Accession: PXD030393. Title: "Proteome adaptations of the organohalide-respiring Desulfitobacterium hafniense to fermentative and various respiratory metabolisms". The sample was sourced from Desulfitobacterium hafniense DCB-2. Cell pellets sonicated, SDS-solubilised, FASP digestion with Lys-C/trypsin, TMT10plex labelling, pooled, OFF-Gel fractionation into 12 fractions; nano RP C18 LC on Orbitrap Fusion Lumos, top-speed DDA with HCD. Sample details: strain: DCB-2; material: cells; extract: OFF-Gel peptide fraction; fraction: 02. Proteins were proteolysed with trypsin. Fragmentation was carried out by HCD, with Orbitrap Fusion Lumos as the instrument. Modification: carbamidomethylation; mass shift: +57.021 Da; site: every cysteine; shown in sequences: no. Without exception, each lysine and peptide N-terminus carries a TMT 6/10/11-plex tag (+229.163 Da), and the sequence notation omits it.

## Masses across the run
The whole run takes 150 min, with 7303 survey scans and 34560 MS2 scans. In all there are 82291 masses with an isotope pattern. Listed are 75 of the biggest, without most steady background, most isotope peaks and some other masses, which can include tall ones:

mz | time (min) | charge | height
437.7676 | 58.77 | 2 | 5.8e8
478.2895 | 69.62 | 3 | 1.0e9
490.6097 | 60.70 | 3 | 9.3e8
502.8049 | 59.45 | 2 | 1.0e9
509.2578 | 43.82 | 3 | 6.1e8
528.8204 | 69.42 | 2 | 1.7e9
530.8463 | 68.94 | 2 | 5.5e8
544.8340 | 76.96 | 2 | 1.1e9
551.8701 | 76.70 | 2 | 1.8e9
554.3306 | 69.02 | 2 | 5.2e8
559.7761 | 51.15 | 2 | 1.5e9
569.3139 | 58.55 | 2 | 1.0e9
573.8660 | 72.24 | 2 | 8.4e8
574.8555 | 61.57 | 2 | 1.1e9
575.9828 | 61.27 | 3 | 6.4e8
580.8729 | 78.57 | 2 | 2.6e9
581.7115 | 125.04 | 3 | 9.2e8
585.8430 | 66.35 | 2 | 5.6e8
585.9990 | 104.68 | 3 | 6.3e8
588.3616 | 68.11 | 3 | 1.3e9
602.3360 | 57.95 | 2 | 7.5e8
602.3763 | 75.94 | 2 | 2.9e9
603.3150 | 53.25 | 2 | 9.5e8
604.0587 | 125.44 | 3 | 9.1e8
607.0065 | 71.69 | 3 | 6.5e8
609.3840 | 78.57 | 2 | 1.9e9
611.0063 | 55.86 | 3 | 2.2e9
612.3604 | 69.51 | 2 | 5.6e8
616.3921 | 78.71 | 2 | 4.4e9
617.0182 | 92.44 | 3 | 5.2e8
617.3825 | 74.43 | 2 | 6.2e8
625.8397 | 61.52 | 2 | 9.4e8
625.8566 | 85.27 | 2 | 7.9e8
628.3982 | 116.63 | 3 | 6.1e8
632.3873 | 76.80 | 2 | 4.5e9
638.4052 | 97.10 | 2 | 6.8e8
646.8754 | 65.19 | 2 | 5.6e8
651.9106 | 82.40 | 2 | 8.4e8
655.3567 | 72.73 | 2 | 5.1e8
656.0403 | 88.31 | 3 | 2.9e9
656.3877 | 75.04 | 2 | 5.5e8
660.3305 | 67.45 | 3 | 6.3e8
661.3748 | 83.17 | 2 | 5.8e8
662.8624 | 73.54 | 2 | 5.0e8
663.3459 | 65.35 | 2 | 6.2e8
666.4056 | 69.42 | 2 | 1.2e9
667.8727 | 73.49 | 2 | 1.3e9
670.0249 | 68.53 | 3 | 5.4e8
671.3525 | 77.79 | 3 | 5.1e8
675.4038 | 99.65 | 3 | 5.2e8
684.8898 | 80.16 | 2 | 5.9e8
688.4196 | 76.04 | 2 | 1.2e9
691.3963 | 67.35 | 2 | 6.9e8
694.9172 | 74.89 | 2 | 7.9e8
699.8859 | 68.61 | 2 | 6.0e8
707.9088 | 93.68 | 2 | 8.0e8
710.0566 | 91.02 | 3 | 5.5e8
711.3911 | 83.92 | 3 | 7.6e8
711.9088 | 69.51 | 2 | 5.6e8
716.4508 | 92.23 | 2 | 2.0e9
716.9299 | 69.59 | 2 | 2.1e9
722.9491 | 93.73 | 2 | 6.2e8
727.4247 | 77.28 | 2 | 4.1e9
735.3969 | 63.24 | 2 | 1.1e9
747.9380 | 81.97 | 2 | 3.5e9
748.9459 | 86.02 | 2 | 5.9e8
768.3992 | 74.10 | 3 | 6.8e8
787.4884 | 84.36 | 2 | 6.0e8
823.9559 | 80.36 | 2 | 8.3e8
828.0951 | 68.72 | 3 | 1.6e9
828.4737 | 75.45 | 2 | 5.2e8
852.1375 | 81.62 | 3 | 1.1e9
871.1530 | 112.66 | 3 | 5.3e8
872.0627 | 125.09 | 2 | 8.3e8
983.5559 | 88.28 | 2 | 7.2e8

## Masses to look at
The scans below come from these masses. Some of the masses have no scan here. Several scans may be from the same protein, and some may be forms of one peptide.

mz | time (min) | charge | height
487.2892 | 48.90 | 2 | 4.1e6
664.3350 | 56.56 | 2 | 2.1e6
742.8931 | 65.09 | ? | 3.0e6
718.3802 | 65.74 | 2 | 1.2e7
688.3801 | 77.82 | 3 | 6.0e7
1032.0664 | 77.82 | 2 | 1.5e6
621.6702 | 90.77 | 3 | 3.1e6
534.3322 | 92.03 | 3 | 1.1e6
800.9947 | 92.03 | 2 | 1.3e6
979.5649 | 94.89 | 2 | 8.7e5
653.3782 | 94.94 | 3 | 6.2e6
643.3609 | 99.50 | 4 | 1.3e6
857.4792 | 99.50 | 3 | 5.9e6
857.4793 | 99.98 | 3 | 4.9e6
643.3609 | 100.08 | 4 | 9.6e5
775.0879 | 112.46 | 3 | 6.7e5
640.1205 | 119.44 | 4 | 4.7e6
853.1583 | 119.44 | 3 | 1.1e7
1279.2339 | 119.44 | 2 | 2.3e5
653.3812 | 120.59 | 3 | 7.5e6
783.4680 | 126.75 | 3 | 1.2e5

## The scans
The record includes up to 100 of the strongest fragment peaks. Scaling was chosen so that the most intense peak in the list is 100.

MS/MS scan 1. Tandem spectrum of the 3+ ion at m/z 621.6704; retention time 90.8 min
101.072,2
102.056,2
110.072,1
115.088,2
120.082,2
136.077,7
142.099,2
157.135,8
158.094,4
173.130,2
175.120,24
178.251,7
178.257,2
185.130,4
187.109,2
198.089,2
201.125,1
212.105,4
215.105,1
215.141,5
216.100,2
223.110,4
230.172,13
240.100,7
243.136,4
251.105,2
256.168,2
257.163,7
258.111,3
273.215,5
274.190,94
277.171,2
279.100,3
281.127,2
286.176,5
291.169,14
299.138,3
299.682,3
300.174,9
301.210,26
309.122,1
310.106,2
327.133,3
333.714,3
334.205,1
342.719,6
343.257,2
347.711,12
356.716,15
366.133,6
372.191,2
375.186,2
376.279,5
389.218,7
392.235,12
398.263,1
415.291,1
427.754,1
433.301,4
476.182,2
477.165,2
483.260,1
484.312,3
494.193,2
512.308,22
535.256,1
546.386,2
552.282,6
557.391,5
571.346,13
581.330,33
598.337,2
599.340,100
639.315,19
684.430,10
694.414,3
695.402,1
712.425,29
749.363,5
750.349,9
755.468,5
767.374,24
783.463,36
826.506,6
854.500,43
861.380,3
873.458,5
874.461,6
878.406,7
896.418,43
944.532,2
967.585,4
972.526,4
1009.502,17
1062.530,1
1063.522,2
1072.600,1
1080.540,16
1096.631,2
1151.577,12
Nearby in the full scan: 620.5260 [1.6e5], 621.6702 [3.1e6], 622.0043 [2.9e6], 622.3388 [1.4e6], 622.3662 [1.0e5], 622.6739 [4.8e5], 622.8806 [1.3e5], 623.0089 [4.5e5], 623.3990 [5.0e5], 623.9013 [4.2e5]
Interpreted peaks: 175.120 is y1, 274.190 is y2, 389.218 is y3, 552.282 is y4, 639.315 is y5, 767.374 is y6, 896.418 is y7, 1009.502 is y8, 1080.540 is y9, 1151.577 is y10, 301.210 is b1, 398.263 is b2, 512.308 is b3, 599.340 is b4, 712.425 is b5, 783.463 is b6, 854.500 is b7, 967.585 is b8, 1096.631 is b9, 158.094 is y1-NH3, 257.163 is y2-NH3, 372.191 is y3-NH3, 535.256 is y4-NH3, 749.363 is y6-H2O, 750.349 is y6-NH3, 375.186 is y6-H2O^2, 878.406 is y7-H2O, 1062.530 is y9-H2O, 1063.522 is y9-NH3, 581.330 is b4-H2O, 694.414 is b5-H2O, 695.402 is b5-NH3, 273.215 is a1, 484.312 is a3, 571.346 is a4, 684.430 is a5, 755.468 is a6, 826.506 is a7, 157.135 is int(LA-CO), 173.130 is int(SL-CO), 185.130 is int(LA), 187.109 is int(DV-CO), 198.089 is int(QS-H2O), 201.125 is int(SL), 212.105 is int(PN), 215.105 is int(DV), 215.141 is int(IE-CO), 216.100 is int(QS), 223.110 is int(SY-CO), 240.100 is int(EQ-H2O), 243.136 is int(IE), 251.105 is int(SY), 256.168 is int(LAA), 258.111 is int(EQ), 279.100 is int(YD), 281.127 is int(PNS-H2O), 299.138 is int(PNS), 366.133 is int(SYD), 483.260 is int(PNSLA), 494.193 is int(QSYD), 101.072 is Q immonium, 102.056 is E immonium, 136.077 is Y immonium, 230.172 is intact tag
Matches: {"APNSLAAIEQSYDVR": "99%"}
Protein: 2,3-bisphosphoglycerate-independent phosphoglycerate mutase (gpmI, B8FXW0)

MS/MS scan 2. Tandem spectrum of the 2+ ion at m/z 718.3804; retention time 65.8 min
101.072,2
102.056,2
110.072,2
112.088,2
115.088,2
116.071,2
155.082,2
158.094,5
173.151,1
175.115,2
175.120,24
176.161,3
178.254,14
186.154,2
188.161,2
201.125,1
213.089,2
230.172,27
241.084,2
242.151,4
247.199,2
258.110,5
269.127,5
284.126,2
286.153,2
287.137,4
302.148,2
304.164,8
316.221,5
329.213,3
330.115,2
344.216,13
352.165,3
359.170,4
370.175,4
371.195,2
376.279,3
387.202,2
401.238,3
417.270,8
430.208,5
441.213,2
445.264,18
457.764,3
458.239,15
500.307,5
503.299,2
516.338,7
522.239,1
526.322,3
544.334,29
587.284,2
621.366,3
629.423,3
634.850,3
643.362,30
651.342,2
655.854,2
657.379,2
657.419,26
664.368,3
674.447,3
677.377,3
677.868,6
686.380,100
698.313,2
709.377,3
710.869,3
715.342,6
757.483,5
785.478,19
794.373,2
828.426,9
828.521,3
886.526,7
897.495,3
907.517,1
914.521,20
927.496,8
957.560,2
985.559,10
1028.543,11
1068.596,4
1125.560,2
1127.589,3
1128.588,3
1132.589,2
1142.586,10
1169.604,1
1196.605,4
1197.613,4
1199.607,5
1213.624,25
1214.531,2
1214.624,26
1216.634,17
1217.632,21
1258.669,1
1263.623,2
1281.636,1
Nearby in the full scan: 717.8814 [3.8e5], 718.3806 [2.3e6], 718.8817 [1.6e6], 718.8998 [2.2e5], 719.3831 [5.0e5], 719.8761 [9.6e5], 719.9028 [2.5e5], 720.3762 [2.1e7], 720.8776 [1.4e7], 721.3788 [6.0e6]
Interpreted peaks: 175.120 is y1, 304.164 is y2, 522.239 is y4, 344.216 is b1, 445.264 is b2, 544.334 is b3, 657.419 is b4, 785.478 is b5, 914.521 is b6, 985.559 is b7, 1132.589 is b8, 158.094 is y1-NH3, 286.153 is y2-H2O, 287.137 is y2-NH3, 387.202 is y3-CH4SO, 458.239 is y4-CH4SO, 587.284 is y5-CH4SO, 715.342 is y6-CH4SO, 828.426 is y7-CH4SO, 927.496 is y8-CH4SO, 1028.543 is y9-CH4SO, 526.322 is b3-H2O, 897.495 is b6-NH3, 1068.596 is b8-CH4SO, 316.221 is a1, 417.270 is a2, 516.338 is a3, 629.423 is a4, 757.483 is a5, 886.526 is a6, 957.560 is a7, 686.380 is prec-CH4SO^2, 709.377 is prec-H2O^2, 371.195 is int(LQE), 101.072 is Q immonium, 102.056 is E immonium, 112.088 is R-NH3 immonium, 230.172 is intact tag
Matches: {"NTVLQEAM(ox)ER": "99%"}
Protein: 2,3-bisphosphoglycerate-independent phosphoglycerate mutase (gpmI, B8FXW0)

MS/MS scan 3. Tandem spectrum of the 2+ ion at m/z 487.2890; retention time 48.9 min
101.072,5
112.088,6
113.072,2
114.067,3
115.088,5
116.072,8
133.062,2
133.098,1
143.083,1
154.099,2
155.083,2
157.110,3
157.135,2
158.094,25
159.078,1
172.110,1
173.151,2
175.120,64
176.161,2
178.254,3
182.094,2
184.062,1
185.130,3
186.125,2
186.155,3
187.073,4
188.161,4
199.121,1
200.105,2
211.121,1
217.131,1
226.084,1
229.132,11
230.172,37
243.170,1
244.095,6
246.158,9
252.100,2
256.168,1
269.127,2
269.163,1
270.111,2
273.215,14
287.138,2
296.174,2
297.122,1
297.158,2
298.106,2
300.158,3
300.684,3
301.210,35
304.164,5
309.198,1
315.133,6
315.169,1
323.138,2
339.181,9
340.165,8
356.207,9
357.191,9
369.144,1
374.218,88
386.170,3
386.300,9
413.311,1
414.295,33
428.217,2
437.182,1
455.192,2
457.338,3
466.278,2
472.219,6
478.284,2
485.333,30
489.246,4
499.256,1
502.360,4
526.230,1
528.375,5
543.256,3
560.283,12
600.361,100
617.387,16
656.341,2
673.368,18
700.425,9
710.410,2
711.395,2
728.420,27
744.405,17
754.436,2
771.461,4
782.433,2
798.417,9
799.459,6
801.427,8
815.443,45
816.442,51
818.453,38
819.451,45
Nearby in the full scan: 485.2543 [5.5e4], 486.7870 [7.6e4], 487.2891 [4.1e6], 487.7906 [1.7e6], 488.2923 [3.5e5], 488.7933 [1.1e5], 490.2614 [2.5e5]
Interpreted peaks: 175.120 is y1, 246.158 is y2, 374.218 is y3, 489.246 is y4, 560.283 is y5, 673.368 is y6, 301.210 is b1, 414.295 is b2, 485.333 is b3, 600.361 is b4, 728.420 is b5, 799.459 is b6, 157.110 is y1-H2O, 158.094 is y1-NH3, 229.132 is y2-NH3, 356.207 is y3-H2O, 357.191 is y3-NH3, 472.219 is y4-NH3, 543.256 is y5-NH3, 656.341 is y6-NH3, 710.410 is b5-H2O, 711.395 is b5-NH3, 782.433 is b6-NH3, 273.215 is a1, 386.300 is a2, 457.338 is a3, 700.425 is a5, 771.461 is a6, 478.284 is prec-H2O^2, 157.135 is int(IA-CO), 159.078 is int(AD-CO), 172.110 is int(QA-CO), 185.130 is int(IA), 187.073 is int(AD), 200.105 is int(QA), 244.095 is int(DQ), 300.158 is int(IAD), 315.133 is int(ADQ), 386.170 is int(ADQA), 428.217 is int(IADQ), 101.072 is Q immonium, 112.088 is R-NH3 immonium, 230.172 is intact tag
Matches: {"AIADQAR": "99%"}
Protein: RNA polymerase sigma factor SigA (sigA, B8FTY1)

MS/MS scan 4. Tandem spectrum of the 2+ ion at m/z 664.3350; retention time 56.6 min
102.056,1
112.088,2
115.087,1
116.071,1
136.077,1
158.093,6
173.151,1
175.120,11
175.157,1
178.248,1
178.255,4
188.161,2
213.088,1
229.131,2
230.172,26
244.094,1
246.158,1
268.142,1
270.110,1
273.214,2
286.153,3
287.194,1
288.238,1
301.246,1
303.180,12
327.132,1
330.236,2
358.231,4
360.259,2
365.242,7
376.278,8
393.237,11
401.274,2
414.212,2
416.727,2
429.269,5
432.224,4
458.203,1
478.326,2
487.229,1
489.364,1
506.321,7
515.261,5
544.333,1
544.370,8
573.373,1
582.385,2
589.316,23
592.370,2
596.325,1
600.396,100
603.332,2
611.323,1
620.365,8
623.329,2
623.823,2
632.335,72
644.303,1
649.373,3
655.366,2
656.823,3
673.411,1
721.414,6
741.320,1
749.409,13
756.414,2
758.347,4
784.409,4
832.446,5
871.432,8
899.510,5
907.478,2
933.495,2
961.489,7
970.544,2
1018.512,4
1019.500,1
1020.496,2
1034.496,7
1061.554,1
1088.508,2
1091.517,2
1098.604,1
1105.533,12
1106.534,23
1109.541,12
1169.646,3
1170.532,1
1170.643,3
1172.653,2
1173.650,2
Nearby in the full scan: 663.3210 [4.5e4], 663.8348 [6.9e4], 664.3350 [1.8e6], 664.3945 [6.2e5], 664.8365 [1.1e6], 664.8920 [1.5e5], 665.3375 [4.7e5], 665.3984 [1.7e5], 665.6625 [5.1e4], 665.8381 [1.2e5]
Interpreted peaks: 175.120 is y1, 246.158 is y2, 303.180 is y3, 432.224 is y4, 393.237 is b1, 506.321 is b2, 620.365 is b3, 749.409 is b4, 158.093 is y1-NH3, 229.131 is y2-NH3, 286.153 is y3-NH3, 414.212 is y4-H2O, 515.261 is y5-CH4SO, 644.303 is y6-CH4SO, 758.347 is y7-CH4SO, 871.432 is y8-CH4SO, 832.446 is b5-CH4SO, 961.489 is b6-CH4SO, 1018.512 is b7-CH4SO, 365.242 is a1, 478.326 is a2, 592.370 is a3, 721.414 is a4, 632.335 is prec-CH4SO^2, 102.056 is E immonium, 112.088 is R-NH3 immonium, 136.077 is Y immonium, 230.172 is intact tag
Matches: {"YINEM(ox)EGAR": "99%"}
Protein: Fumarate reductase/succinate dehydrogenase flavoprotein domain protein (Dhaf_2507, B8FUC1)

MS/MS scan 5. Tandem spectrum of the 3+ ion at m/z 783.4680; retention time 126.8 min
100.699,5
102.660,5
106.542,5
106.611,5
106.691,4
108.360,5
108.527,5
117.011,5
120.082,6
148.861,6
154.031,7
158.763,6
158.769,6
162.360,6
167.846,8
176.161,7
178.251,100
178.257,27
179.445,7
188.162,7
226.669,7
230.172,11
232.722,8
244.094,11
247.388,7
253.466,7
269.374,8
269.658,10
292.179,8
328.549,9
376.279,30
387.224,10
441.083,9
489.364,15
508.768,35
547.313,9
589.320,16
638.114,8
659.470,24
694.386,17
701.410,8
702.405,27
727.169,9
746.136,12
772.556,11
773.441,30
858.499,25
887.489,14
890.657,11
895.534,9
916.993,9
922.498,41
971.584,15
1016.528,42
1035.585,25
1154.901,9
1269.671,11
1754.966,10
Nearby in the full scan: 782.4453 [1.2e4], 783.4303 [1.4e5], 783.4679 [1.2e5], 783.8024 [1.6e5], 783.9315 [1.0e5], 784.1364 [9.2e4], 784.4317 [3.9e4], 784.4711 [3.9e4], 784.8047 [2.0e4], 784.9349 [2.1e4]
Interpreted peaks: 376.279 is y1, 489.364 is y2, 659.470 is y4, 772.556 is y5, 547.313 is b3, 694.386 is b4, 922.498 is b6, 1035.585 is b7, 858.499 is b6-CH4SO, 971.584 is b7-CH4SO, 120.082 is F immonium, 230.172 is intact tag
Matches: {"GM(ox)LFLDLIQEGNLGLIK": "99%"}
Protein: RNA polymerase sigma factor SigA (sigA, B8FTY1)

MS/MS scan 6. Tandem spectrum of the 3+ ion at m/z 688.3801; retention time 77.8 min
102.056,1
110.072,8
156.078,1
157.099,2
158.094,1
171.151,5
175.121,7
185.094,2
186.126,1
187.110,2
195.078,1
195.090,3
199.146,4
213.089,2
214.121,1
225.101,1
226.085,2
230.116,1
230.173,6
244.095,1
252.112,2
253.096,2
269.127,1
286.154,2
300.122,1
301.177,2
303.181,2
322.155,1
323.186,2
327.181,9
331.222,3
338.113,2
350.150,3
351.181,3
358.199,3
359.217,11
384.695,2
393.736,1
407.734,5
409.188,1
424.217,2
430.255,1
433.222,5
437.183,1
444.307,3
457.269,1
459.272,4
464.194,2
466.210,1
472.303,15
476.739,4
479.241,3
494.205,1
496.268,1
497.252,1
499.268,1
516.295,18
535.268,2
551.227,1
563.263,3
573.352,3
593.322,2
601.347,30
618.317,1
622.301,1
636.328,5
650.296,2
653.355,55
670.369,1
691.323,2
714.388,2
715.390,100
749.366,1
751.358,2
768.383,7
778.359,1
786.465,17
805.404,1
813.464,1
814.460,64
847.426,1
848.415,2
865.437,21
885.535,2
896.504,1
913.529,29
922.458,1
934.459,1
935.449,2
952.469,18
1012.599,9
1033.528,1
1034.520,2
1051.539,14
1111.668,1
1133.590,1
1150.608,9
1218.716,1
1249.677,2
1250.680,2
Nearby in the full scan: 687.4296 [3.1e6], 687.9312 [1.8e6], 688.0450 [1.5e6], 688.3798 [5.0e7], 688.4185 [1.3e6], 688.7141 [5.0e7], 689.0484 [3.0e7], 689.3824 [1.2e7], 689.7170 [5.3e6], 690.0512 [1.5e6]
Interpreted peaks: 175.121 is y1, 303.181 is y2, 459.272 is y4, 516.295 is y5, 653.355 is y6, 327.181 is y6^2, 768.383 is y7, 384.695 is y7^2, 865.437 is y8, 433.222 is y8^2, 952.469 is y9, 476.739 is y9^2, 1051.539 is y10, 1150.608 is y11, 1249.677 is y12, 359.217 is b1, 472.303 is b2, 601.347 is b3, 715.390 is b4, 814.460 is b5, 913.529 is b6, 1012.599 is b7, 1111.668 is b8, 158.094 is y1-NH3, 286.154 is y2-NH3, 499.268 is y5-NH3, 636.328 is y6-NH3, 751.358 is y7-NH3, 847.426 is y8-H2O, 848.415 is y8-NH3, 424.217 is y8-H2O^2, 934.459 is y9-H2O, 935.449 is y9-NH3, 1033.528 is y10-H2O, 1034.520 is y10-NH3, 1133.590 is y11-NH3, 896.504 is b6-NH3, 331.222 is a1, 444.307 is a2, 573.352 is a3, 786.465 is a5, 885.535 is a6, 157.099 is int(GV), 171.151 is int(VV-CO), 185.094 is int(SP), 186.126 is int(NV-CO), 187.110 is int(VS), 195.090 is int(HG), 199.146 is int(VV), 213.089 is int(PD), 214.121 is int(NV), 225.101 is int(DH-CO), 226.085 is int(EN-H2O), 244.095 is int(EN), 252.112 is int(HGG), 253.096 is int(DH), 300.122 is int(SPD), 350.150 is int(PDH), 351.181 is int(HGGV), 437.183 is int(SPDH), 464.194 is int(PDHGG), 563.263 is int(PDHGGV), 102.056 is E immonium, 110.072 is H immonium, 230.173 is intact tag, 1250.680 is y12 M+1
Matches: {"ELENVVVVSPDHGGVQR": "99%"}
Protein: Ribose-phosphate pyrophosphokinase (prs, B8FY56)

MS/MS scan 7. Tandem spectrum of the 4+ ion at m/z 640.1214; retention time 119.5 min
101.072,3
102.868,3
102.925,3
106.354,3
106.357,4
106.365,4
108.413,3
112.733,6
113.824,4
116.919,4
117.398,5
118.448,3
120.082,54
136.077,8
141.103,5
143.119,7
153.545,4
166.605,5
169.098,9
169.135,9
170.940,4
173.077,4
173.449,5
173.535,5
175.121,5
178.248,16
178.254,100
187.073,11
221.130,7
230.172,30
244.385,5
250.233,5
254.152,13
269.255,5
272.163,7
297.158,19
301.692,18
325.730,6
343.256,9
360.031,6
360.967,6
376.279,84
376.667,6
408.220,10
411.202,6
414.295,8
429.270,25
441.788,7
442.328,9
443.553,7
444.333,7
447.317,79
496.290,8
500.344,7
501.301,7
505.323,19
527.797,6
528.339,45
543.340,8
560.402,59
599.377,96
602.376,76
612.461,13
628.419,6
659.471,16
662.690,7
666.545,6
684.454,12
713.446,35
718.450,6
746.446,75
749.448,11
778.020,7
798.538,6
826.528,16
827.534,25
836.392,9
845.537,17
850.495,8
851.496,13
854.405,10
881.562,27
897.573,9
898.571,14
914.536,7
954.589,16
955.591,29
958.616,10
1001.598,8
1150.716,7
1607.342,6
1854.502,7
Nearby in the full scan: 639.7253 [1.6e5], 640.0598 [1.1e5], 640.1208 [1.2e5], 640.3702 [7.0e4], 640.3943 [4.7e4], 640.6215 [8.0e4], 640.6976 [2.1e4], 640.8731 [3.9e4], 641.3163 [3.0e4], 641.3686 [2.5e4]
Interpreted peaks: 376.279 is y1, 447.317 is y2, 560.402 is y3, 659.471 is y4, 845.537 is y6, 958.616 is y7, 429.270 is b3, 528.339 is b4, 599.377 is b5, 746.446 is b6, 914.536 is b8, 827.534 is y6-H2O, 500.344 is a4, 718.450 is a6, 141.103 is int(PA-CO), 169.098 is int(PA), 187.073 is int(GE), 254.152 is int(TLG-H2O), 272.163 is int(TLG), 297.158 is int(PAQ), 411.202 is int(PAQN), 101.072 is Q immonium, 120.082 is F immonium, 230.172 is intact tag
Matches: {"GAAVAFPAQNLDNTLGEVLAK": "99%"}
Protein: 2,3-bisphosphoglycerate-independent phosphoglycerate mutase (gpmI, B8FXW0)
Further peaks fit a co-eluting peptide: LAELGLAGITFPEK [z=3] - 414.295 is b2, 505.323 is y2, 543.340 is b3, 602.376 is y3, 713.446 is b5, 749.448 is y4, 826.528 is b6, 850.495 is y5, 897.573 is b7, 954.589 is b8

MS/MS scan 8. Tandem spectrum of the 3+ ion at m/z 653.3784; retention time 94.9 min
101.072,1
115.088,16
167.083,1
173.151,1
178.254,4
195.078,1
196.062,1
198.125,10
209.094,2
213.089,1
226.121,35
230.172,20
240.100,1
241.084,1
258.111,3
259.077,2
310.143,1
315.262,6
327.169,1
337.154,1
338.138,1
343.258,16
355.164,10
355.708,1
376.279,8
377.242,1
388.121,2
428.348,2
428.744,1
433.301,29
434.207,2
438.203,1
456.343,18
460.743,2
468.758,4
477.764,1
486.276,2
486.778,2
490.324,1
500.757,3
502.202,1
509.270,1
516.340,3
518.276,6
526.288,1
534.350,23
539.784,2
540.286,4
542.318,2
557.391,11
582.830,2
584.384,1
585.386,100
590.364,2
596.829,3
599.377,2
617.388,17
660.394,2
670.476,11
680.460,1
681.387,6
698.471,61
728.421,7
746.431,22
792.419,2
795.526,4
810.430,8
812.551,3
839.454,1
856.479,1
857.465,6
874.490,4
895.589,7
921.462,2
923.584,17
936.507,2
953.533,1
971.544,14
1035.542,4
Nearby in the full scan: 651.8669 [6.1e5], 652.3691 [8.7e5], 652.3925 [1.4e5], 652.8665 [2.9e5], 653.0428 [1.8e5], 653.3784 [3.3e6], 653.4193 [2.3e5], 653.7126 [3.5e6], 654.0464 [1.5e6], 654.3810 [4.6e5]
Interpreted peaks: 376.279 is y1, 433.301 is y2, 534.350 is y3, 681.387 is y4, 810.430 is y5, 1035.542 is y7, 518.276 is y7^2, 343.258 is b1, 456.343 is b2, 585.386 is b3, 698.471 is b4, 795.526 is b5, 923.584 is b6, 516.340 is y3-H2O, 617.388 is y4-CH4SO, 746.431 is y5-CH4SO, 792.419 is y5-H2O, 874.490 is y6-CH4SO, 921.462 is y6-NH3, 460.743 is y6-H2O^2, 971.544 is y7-CH4SO, 486.276 is y7-CH4SO^2, 509.270 is y7-H2O^2, 680.460 is b4-H2O, 315.262 is a1, 428.348 is a2, 557.391 is a3, 670.476 is a4, 895.589 is a6, 198.125 is int(PQ-CO), 226.121 is int(PQ), 240.100 is int(QE-H2O), 258.111 is int(QE), 337.154 is int(PQE-H2O), 355.164 is int(PQE), 502.202 is int(PQEM(ox)), 101.072 is Q immonium, 230.172 is intact tag, 486.778 is y7-CH4SO^2 M+1
Matches: {"LLEIPQPQEM(ox)TGK": "99%"}
Protein: 2,3-bisphosphoglycerate-independent phosphoglycerate mutase (gpmI, B8FXW0)

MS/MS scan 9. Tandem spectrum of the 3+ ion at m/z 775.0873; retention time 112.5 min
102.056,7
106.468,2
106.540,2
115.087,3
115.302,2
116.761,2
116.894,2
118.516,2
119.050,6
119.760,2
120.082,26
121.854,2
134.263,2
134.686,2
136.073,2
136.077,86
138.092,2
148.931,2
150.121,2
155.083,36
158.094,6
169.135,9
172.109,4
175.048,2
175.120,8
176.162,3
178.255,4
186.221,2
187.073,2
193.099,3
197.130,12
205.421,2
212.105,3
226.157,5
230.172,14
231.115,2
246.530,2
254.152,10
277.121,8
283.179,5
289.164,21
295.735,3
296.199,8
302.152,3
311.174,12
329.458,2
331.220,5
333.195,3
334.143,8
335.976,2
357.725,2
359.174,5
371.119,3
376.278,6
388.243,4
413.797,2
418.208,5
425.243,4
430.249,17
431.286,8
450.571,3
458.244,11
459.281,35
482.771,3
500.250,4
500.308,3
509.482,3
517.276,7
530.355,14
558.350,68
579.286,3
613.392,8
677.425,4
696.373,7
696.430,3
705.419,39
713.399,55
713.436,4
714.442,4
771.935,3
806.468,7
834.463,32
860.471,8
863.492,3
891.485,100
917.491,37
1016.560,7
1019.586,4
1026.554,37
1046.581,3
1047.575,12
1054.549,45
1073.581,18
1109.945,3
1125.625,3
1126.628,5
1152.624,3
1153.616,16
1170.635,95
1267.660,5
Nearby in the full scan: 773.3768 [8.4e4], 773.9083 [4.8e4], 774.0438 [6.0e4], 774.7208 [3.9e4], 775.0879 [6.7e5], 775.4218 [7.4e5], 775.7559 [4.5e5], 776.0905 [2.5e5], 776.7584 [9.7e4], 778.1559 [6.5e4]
Interpreted peaks: 175.120 is y1, 289.164 is y3, 418.208 is y4, 517.276 is y5, 713.399 is y7, 860.471 is y8, 917.491 is y9, 1016.560 is y10, 1073.581 is y11, 1170.635 is y12, 331.220 is b1, 388.243 is b2, 459.281 is b3, 558.350 is b4, 705.419 is b5, 834.463 is b6, 891.485 is b7, 1054.549 is b8, 1153.616 is b9, 158.094 is y1-NH3, 500.250 is y5-NH3, 696.373 is y7-NH3, 1152.624 is y12-H2O, 431.286 is a3, 530.355 is a4, 677.425 is a5, 806.468 is a6, 863.492 is a7, 1026.554 is a8, 1125.625 is a9, 155.083 is int(PG), 169.135 is int(VP-CO), 187.073 is int(EG), 197.130 is int(VP), 254.152 is int(VPG), 277.121 is int(FE), 296.199 is int(PVV), 302.152 is int(GFP), 311.174 is int(PGVG), 334.143 is int(FEG), 425.243 is int(PVVE), 458.244 is int(PGVGF), 102.056 is E immonium, 120.082 is F immonium, 136.077 is Y immonium, 230.172 is intact tag
Matches: {"TGAVFEGYVPGVGFPVVEGGR": "99%"}
Protein: ATP phosphoribosyltransferase regulatory subunit (hisZ, B8FP16)

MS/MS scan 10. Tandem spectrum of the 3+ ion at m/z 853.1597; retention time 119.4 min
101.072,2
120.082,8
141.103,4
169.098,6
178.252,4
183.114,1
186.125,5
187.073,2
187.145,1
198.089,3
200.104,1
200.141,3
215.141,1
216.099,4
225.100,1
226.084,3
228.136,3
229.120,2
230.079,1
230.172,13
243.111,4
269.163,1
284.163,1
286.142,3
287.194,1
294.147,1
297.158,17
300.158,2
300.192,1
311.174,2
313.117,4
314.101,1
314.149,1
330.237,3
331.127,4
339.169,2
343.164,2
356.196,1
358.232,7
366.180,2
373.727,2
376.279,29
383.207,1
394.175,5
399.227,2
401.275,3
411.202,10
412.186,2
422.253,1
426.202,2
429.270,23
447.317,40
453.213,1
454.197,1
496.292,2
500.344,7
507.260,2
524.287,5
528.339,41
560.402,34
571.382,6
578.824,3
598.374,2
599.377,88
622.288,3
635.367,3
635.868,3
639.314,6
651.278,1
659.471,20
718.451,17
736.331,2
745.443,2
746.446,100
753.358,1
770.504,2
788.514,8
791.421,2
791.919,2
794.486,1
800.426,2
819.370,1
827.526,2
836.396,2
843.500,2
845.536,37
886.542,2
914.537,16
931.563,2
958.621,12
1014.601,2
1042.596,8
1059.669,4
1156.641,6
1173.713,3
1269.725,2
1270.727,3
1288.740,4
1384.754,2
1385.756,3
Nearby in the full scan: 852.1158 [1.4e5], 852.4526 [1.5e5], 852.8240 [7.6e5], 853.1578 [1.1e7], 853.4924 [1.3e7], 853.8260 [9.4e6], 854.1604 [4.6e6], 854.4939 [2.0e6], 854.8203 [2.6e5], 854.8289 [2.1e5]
The same neutral mass as scan 7, at another charge and at about the same time. The peaks in common include that scan's b6, b8, y1, y2, y3, y4, y6 and y7.
Interpreted peaks: 376.279 is y1, 447.317 is y2, 560.402 is y3, 659.471 is y4, 330.237 is y4^2, 788.514 is y5, 845.536 is y6, 958.621 is y7, 1059.669 is y8, 1173.713 is y9, 1288.740 is y10, 287.194 is b1, 358.232 is b2, 429.270 is b3, 528.339 is b4, 599.377 is b5, 746.446 is b6, 843.500 is b7, 914.537 is b8, 1042.596 is b9, 1156.641 is b10, 1269.725 is b11, 1384.754 is b12, 770.504 is y5-H2O, 827.526 is y6-H2O, 1270.727 is y10-H2O, 635.868 is y10-H2O^2, 401.275 is a3, 500.344 is a4, 571.382 is a5, 718.451 is a6, 886.542 is a8, 1014.601 is a9, 141.103 is int(PA-CO), 169.098 is int(PA), 187.073 is int(GE), 187.145 is int(TL-CO), 198.089 is int(NT-H2O), 200.104 is int(AQ), 200.141 is int(NL-CO), 215.141 is int(TL), 216.099 is int(NT), 228.136 is int(NL), 229.120 is int(LD), 230.079 is int(DN), 243.111 is int(QN), 286.142 is int(GEV), 297.158 is int(PAQ), 300.158 is int(LGE), 313.117 is int(DNT-H2O), 314.149 is int(AQN), 331.127 is int(DNT), 343.164 is int(NLD), 356.196 is int(QNL), 399.227 is int(LGEV), 411.202 is int(PAQN), 524.287 is int(PAQNL), 639.314 is int(PAQNLD), 101.072 is Q immonium, 120.082 is F immonium, 230.172 is intact tag, 1385.756 is b12 M+1
Matches: {"GAAVAFPAQNLDNTLGEVLAK": "99%"}
Protein: 2,3-bisphosphoglycerate-independent phosphoglycerate mutase (gpmI, B8FXW0)

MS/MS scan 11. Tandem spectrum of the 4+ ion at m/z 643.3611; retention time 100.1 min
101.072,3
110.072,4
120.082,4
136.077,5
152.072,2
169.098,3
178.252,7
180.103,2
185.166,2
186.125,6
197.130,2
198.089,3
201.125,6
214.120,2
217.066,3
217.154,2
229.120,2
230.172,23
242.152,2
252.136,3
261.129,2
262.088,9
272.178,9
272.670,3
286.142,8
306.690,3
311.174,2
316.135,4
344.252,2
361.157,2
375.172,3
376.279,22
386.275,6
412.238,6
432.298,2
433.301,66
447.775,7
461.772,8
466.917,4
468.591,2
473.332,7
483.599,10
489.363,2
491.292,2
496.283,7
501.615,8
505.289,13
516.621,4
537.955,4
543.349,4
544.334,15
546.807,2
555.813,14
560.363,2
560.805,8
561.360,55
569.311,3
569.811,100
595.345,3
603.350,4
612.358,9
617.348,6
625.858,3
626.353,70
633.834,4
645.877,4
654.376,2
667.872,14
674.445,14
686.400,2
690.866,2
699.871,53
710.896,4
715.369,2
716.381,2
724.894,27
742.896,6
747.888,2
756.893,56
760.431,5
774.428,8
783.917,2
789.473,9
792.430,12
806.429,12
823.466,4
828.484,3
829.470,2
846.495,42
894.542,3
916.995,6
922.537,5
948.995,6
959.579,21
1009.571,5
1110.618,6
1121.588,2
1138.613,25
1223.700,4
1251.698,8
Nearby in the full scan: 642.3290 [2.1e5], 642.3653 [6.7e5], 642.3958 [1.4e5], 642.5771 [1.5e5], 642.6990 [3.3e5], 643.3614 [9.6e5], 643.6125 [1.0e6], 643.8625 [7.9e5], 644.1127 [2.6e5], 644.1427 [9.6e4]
Interpreted peaks: 376.279 is y1, 433.301 is y2, 217.154 is y2^2, 561.360 is y3, 674.445 is y4, 789.473 is y5, 846.495 is y6, 959.579 is y7, 386.275 is b1, 306.690 is b3^2, 823.466 is b5, 412.238 is b5^2, 922.537 is b6, 461.772 is b6^2, 1009.571 is b7, 505.289 is b7^2, 1138.613 is b8, 569.811 is b8^2, 1251.698 is b9, 626.353 is b9^2, 699.871 is b10^2, 756.893 is b11^2, 806.429 is b12^2, 948.995 is b15^2, 543.349 is y3-H2O, 544.334 is y3-NH3, 272.670 is y3-NH3^2, 828.484 is y6-H2O, 829.470 is y6-NH3, 595.345 is b3-NH3, 496.283 is b7-H2O^2, 1121.588 is b8-NH3, 560.805 is b8-H2O^2, 617.348 is b9-H2O^2, 690.866 is b10-H2O^2, 747.888 is b11-H2O^2, 894.542 is a6, 1110.618 is a8, 1223.700 is a9, 186.125 is int(NV-CO), 201.125 is int(DI-CO), 214.120 is int(NV), 229.120 is int(DI), 242.152 is int(IQ), 261.129 is int(IM(ox)), 262.088 is int(M(ox)N), 286.142 is int(IGD), 311.174 is int(PNV), 361.157 is int(M(ox)NV), 375.172 is int(IM(ox)N), 101.072 is Q immonium, 230.172 is intact tag
Matches: {"RPEPNVSEIM(ox)NVIGDIQGK": "99%"}
Protein: Ribose-phosphate pyrophosphokinase (prs, B8FY56)

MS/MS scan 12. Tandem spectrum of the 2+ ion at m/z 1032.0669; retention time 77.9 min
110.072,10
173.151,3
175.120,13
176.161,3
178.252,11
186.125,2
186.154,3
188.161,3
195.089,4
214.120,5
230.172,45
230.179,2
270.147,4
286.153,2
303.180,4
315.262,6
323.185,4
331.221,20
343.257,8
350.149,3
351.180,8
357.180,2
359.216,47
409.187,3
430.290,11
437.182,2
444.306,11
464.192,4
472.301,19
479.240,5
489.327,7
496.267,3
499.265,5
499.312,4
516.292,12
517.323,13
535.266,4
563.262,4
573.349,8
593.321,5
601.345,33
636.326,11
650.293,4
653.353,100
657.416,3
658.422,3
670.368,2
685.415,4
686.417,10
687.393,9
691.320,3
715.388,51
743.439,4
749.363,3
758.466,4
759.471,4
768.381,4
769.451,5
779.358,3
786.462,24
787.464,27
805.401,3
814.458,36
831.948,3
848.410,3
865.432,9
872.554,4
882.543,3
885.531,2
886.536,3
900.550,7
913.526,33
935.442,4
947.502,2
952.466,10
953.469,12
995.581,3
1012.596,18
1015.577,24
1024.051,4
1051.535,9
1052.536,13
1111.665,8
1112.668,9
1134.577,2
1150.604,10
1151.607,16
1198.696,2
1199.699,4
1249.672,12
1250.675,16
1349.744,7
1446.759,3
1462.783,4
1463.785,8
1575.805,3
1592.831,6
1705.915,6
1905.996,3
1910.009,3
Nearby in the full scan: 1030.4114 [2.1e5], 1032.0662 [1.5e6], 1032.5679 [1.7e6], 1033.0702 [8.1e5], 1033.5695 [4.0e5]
The same neutral mass as scan 6, at another charge and at about the same time. Shared peaks include scan 6's y5, y6, y7, y8, y9, y10, y11 and y12.
Interpreted peaks: 175.120 is y1, 303.180 is y2, 516.292 is y5, 653.353 is y6, 768.381 is y7, 865.432 is y8, 952.466 is y9, 1051.535 is y10, 1150.604 is y11, 1249.672 is y12, 1462.783 is y14, 359.216 is b1, 472.301 is b2, 601.345 is b3, 715.388 is b4, 814.458 is b5, 913.526 is b6, 1012.596 is b7, 1111.665 is b8, 1198.696 is b9, 286.153 is y2-NH3, 499.265 is y5-NH3, 636.326 is y6-NH3, 848.410 is y8-NH3, 935.442 is y9-NH3, 331.221 is a1, 444.306 is a2, 573.349 is a3, 687.393 is a4, 786.462 is a5, 885.531 is a6, 186.125 is int(NV-CO), 195.089 is int(HG), 214.120 is int(NV), 350.149 is int(PDH), 351.180 is int(HGGV), 357.180 is int(LEN), 437.182 is int(SPDH), 464.192 is int(PDHGG), 563.262 is int(PDHGGV), 110.072 is H immonium, 230.172 is intact tag, 1112.668 is b8 M+1, 1250.675 is y12 M+1
Matches: {"ELENVVVVSPDHGGVQR": "99%"}
Protein: Ribose-phosphate pyrophosphokinase (prs, B8FY56)

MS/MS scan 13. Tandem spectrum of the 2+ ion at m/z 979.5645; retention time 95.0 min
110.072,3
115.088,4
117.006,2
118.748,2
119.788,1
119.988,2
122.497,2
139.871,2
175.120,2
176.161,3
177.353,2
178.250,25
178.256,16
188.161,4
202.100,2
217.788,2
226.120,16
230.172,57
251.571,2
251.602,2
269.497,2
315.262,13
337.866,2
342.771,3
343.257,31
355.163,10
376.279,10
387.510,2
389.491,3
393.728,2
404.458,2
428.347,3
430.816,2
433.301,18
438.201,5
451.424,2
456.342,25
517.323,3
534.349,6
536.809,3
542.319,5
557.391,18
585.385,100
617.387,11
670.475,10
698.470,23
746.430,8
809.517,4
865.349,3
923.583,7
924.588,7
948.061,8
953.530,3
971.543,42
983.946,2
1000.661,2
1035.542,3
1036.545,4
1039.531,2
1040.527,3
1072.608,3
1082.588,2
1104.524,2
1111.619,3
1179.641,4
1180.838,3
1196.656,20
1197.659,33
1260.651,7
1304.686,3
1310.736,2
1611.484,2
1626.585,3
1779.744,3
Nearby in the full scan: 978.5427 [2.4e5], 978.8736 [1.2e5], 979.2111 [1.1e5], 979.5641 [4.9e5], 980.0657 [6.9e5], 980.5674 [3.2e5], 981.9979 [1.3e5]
Same neutral mass as scan 8, at another charge and at about the same time. Shared peaks include scan 8's b2, b3, b4, b6, y1, y2, y3 and y7.
Interpreted peaks: 376.279 is y1, 433.301 is y2, 534.349 is y3, 1035.542 is y7, 1260.651 is y9, 343.257 is b1, 456.342 is b2, 585.385 is b3, 698.470 is b4, 923.583 is b6, 517.323 is y3-NH3, 617.387 is y4-CH4SO, 746.430 is y5-CH4SO, 971.543 is y7-CH4SO, 1196.656 is y9-CH4SO, 315.262 is a1, 428.347 is a2, 557.391 is a3, 670.475 is a4, 226.120 is int(PQ), 355.163 is int(PQE), 230.172 is intact tag, 924.588 is b6 M+1
Matches: {"LLEIPQPQEM(ox)TGK": "99%"}
Protein: 2,3-bisphosphoglycerate-independent phosphoglycerate mutase (gpmI, B8FXW0)

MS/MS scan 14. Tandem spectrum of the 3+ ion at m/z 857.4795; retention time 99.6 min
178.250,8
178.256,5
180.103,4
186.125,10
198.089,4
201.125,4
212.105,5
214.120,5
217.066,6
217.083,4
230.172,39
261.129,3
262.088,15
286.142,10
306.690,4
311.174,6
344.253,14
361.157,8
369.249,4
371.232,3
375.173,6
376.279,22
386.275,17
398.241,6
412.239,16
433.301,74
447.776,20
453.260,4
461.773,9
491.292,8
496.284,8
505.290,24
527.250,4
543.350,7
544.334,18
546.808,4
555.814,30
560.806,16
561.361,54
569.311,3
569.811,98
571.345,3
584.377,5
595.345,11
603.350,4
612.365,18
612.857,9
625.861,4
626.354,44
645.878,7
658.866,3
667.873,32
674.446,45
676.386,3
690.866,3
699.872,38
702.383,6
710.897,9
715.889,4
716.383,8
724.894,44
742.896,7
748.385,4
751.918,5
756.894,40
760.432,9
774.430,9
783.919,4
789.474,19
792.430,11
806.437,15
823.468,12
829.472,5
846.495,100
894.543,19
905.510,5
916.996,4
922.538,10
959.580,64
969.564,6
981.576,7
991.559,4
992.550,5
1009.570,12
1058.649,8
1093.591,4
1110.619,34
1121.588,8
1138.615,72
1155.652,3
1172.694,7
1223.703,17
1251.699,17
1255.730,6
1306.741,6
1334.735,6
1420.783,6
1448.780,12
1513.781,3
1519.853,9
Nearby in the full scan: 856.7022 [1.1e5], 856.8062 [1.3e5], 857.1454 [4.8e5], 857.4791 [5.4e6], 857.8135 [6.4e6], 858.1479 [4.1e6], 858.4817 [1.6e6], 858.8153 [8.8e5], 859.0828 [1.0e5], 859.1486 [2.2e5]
The same neutral mass as scan 11, in a different charge state. Recurring here: that scan's b11^2, y1, y2, y3, y4, y5, y6 and y7.
Interpreted peaks: 376.279 is y1, 433.301 is y2, 561.361 is y3, 674.446 is y4, 789.474 is y5, 846.495 is y6, 959.580 is y7, 1058.649 is y8, 1172.694 is y9, 386.275 is b1, 306.690 is b3^2, 823.468 is b5, 412.239 is b5^2, 922.538 is b6, 461.773 is b6^2, 1009.570 is b7, 505.290 is b7^2, 1138.615 is b8, 569.811 is b8^2, 1251.699 is b9, 626.354 is b9^2, 699.872 is b10^2, 756.894 is b11^2, 543.350 is y3-H2O, 544.334 is y3-NH3, 829.472 is y6-NH3, 1255.730 is y10-CH4SO, 595.345 is b3-NH3, 905.510 is b6-NH3, 453.260 is b6-NH3^2, 991.559 is b7-H2O, 992.550 is b7-NH3, 496.284 is b7-H2O^2, 1121.588 is b8-NH3, 560.806 is b8-H2O^2, 1334.735 is b10-CH4SO, 690.866 is b10-H2O^2, 1448.780 is b11-CH4SO, 748.385 is b11-NH3^2, 584.377 is a3, 894.543 is a6, 981.576 is a7, 1110.619 is a8, 1223.703 is a9, 186.125 is int(NV-CO), 212.105 is int(PN), 214.120 is int(NV), 217.083 is int(SE), 261.129 is int(IM(ox)), 262.088 is int(M(ox)N), 286.142 is int(IGD), 311.174 is int(PNV), 361.157 is int(M(ox)NV), 375.173 is int(IM(ox)N), 527.250 is int(PNVSE), 230.172 is intact tag
Matches: {"RPEPNVSEIM(ox)NVIGDIQGK": "99%"}
Protein: Ribose-phosphate pyrophosphokinase (prs, B8FY56)

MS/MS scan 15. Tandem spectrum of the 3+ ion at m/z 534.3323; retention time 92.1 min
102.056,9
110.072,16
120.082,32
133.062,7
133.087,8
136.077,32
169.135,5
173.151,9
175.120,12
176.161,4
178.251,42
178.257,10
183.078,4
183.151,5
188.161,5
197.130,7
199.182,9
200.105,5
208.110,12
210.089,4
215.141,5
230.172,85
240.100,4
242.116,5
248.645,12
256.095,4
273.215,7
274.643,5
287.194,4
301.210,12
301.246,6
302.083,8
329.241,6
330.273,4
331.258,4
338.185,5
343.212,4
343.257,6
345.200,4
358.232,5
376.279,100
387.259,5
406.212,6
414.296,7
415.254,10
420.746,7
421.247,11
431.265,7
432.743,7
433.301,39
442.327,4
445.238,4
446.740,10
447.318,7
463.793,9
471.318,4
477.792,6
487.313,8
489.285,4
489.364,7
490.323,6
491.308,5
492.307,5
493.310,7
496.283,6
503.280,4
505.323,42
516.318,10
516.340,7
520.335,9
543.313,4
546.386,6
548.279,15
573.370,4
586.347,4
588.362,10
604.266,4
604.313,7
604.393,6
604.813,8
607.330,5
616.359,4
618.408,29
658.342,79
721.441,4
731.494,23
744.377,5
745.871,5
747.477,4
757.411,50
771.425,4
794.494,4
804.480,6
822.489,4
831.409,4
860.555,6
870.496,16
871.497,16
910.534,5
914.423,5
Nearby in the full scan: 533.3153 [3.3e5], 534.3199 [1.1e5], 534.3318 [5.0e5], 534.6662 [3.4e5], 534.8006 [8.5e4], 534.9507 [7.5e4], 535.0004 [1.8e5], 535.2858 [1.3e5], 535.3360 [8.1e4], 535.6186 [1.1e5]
Interpreted peaks: 376.279 is y1, 505.323 is y2, 618.408 is y3, 731.494 is y4, 415.254 is b2, 543.313 is b4, 658.342 is b5, 757.411 is b6, 870.496 is b7, 487.313 is y2-H2O, 387.259 is a2, 200.105 is int(AGA), 102.056 is E immonium, 230.172 is intact tag, 871.497 is b7 M+1
Matches: {"NAGADVIILEK": "98%"}
Protein: Fumarate reductase/succinate dehydrogenase flavoprotein domain protein (Dhaf_2507, B8FUC1)

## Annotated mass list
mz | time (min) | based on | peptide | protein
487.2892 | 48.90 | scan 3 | AIADQAR | sigA
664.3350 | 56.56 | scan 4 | YINEM(ox)EGAR | Fumarate reductase/succinate dehydrogenase flavoprotein domain protein (B8FUC1)
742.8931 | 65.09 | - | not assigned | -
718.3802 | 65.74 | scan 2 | NTVLQEAM(ox)ER | gpmI
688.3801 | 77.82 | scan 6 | ELENVVVVSPDHGGVQR | prs
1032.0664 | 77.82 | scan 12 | ELENVVVVSPDHGGVQR | prs
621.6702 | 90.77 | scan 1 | APNSLAAIEQSYDVR | gpmI
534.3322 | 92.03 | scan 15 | NAGADVIILEK | Fumarate reductase/succinate dehydrogenase flavoprotein domain protein (B8FUC1)
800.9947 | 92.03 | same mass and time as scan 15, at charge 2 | NAGADVIILEK | Fumarate reductase/succinate dehydrogenase flavoprotein domain protein (B8FUC1)
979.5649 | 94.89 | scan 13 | LLEIPQPQEM(ox)TGK | gpmI
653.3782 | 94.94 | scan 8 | LLEIPQPQEM(ox)TGK | gpmI
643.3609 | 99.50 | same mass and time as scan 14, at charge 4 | RPEPNVSEIM(ox)NVIGDIQGK | prs
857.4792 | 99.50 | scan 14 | RPEPNVSEIM(ox)NVIGDIQGK | prs
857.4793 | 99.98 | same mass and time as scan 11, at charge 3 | RPEPNVSEIM(ox)NVIGDIQGK | prs
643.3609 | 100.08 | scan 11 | RPEPNVSEIM(ox)NVIGDIQGK | prs
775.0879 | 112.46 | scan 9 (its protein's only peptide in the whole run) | TGAVFEGYVPGVGFPVVEGGR | hisZ (rests on one peptide)
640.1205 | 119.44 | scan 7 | GAAVAFPAQNLDNTLGEVLAK | gpmI
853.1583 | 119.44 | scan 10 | GAAVAFPAQNLDNTLGEVLAK | gpmI
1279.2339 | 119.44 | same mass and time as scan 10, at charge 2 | GAAVAFPAQNLDNTLGEVLAK | gpmI
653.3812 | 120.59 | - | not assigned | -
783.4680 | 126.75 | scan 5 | GM(ox)LFLDLIQEGNLGLIK | sigA

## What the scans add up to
- Scans 1, 2, 7, 8, 10 and 13: 4 peptides of 2,3-bisphosphoglycerate-independent phosphoglycerate mutase (gpmI, B8FXW0). These scans cover residues 92-101, 211-225, 300-320 and 495-507 of its 511 residues.
- Scans 3 and 5: 2 peptides of RNA polymerase sigma factor SigA (sigA, B8FTY1). These scans cover residues 158-174 and 202-208 of its 372 residues.
- Scans 4 and 15: 2 peptides of Fumarate reductase/succinate dehydrogenase flavoprotein domain protein (Dhaf_2507, B8FUC1). These scans cover residues 89-99 and 380-388 of its 602 residues.
- Scans 6, 11, 12 and 14: 2 peptides of Ribose-phosphate pyrophosphokinase (prs, B8FY56). These scans cover residues 161-177 and 196-214 of its 313 residues.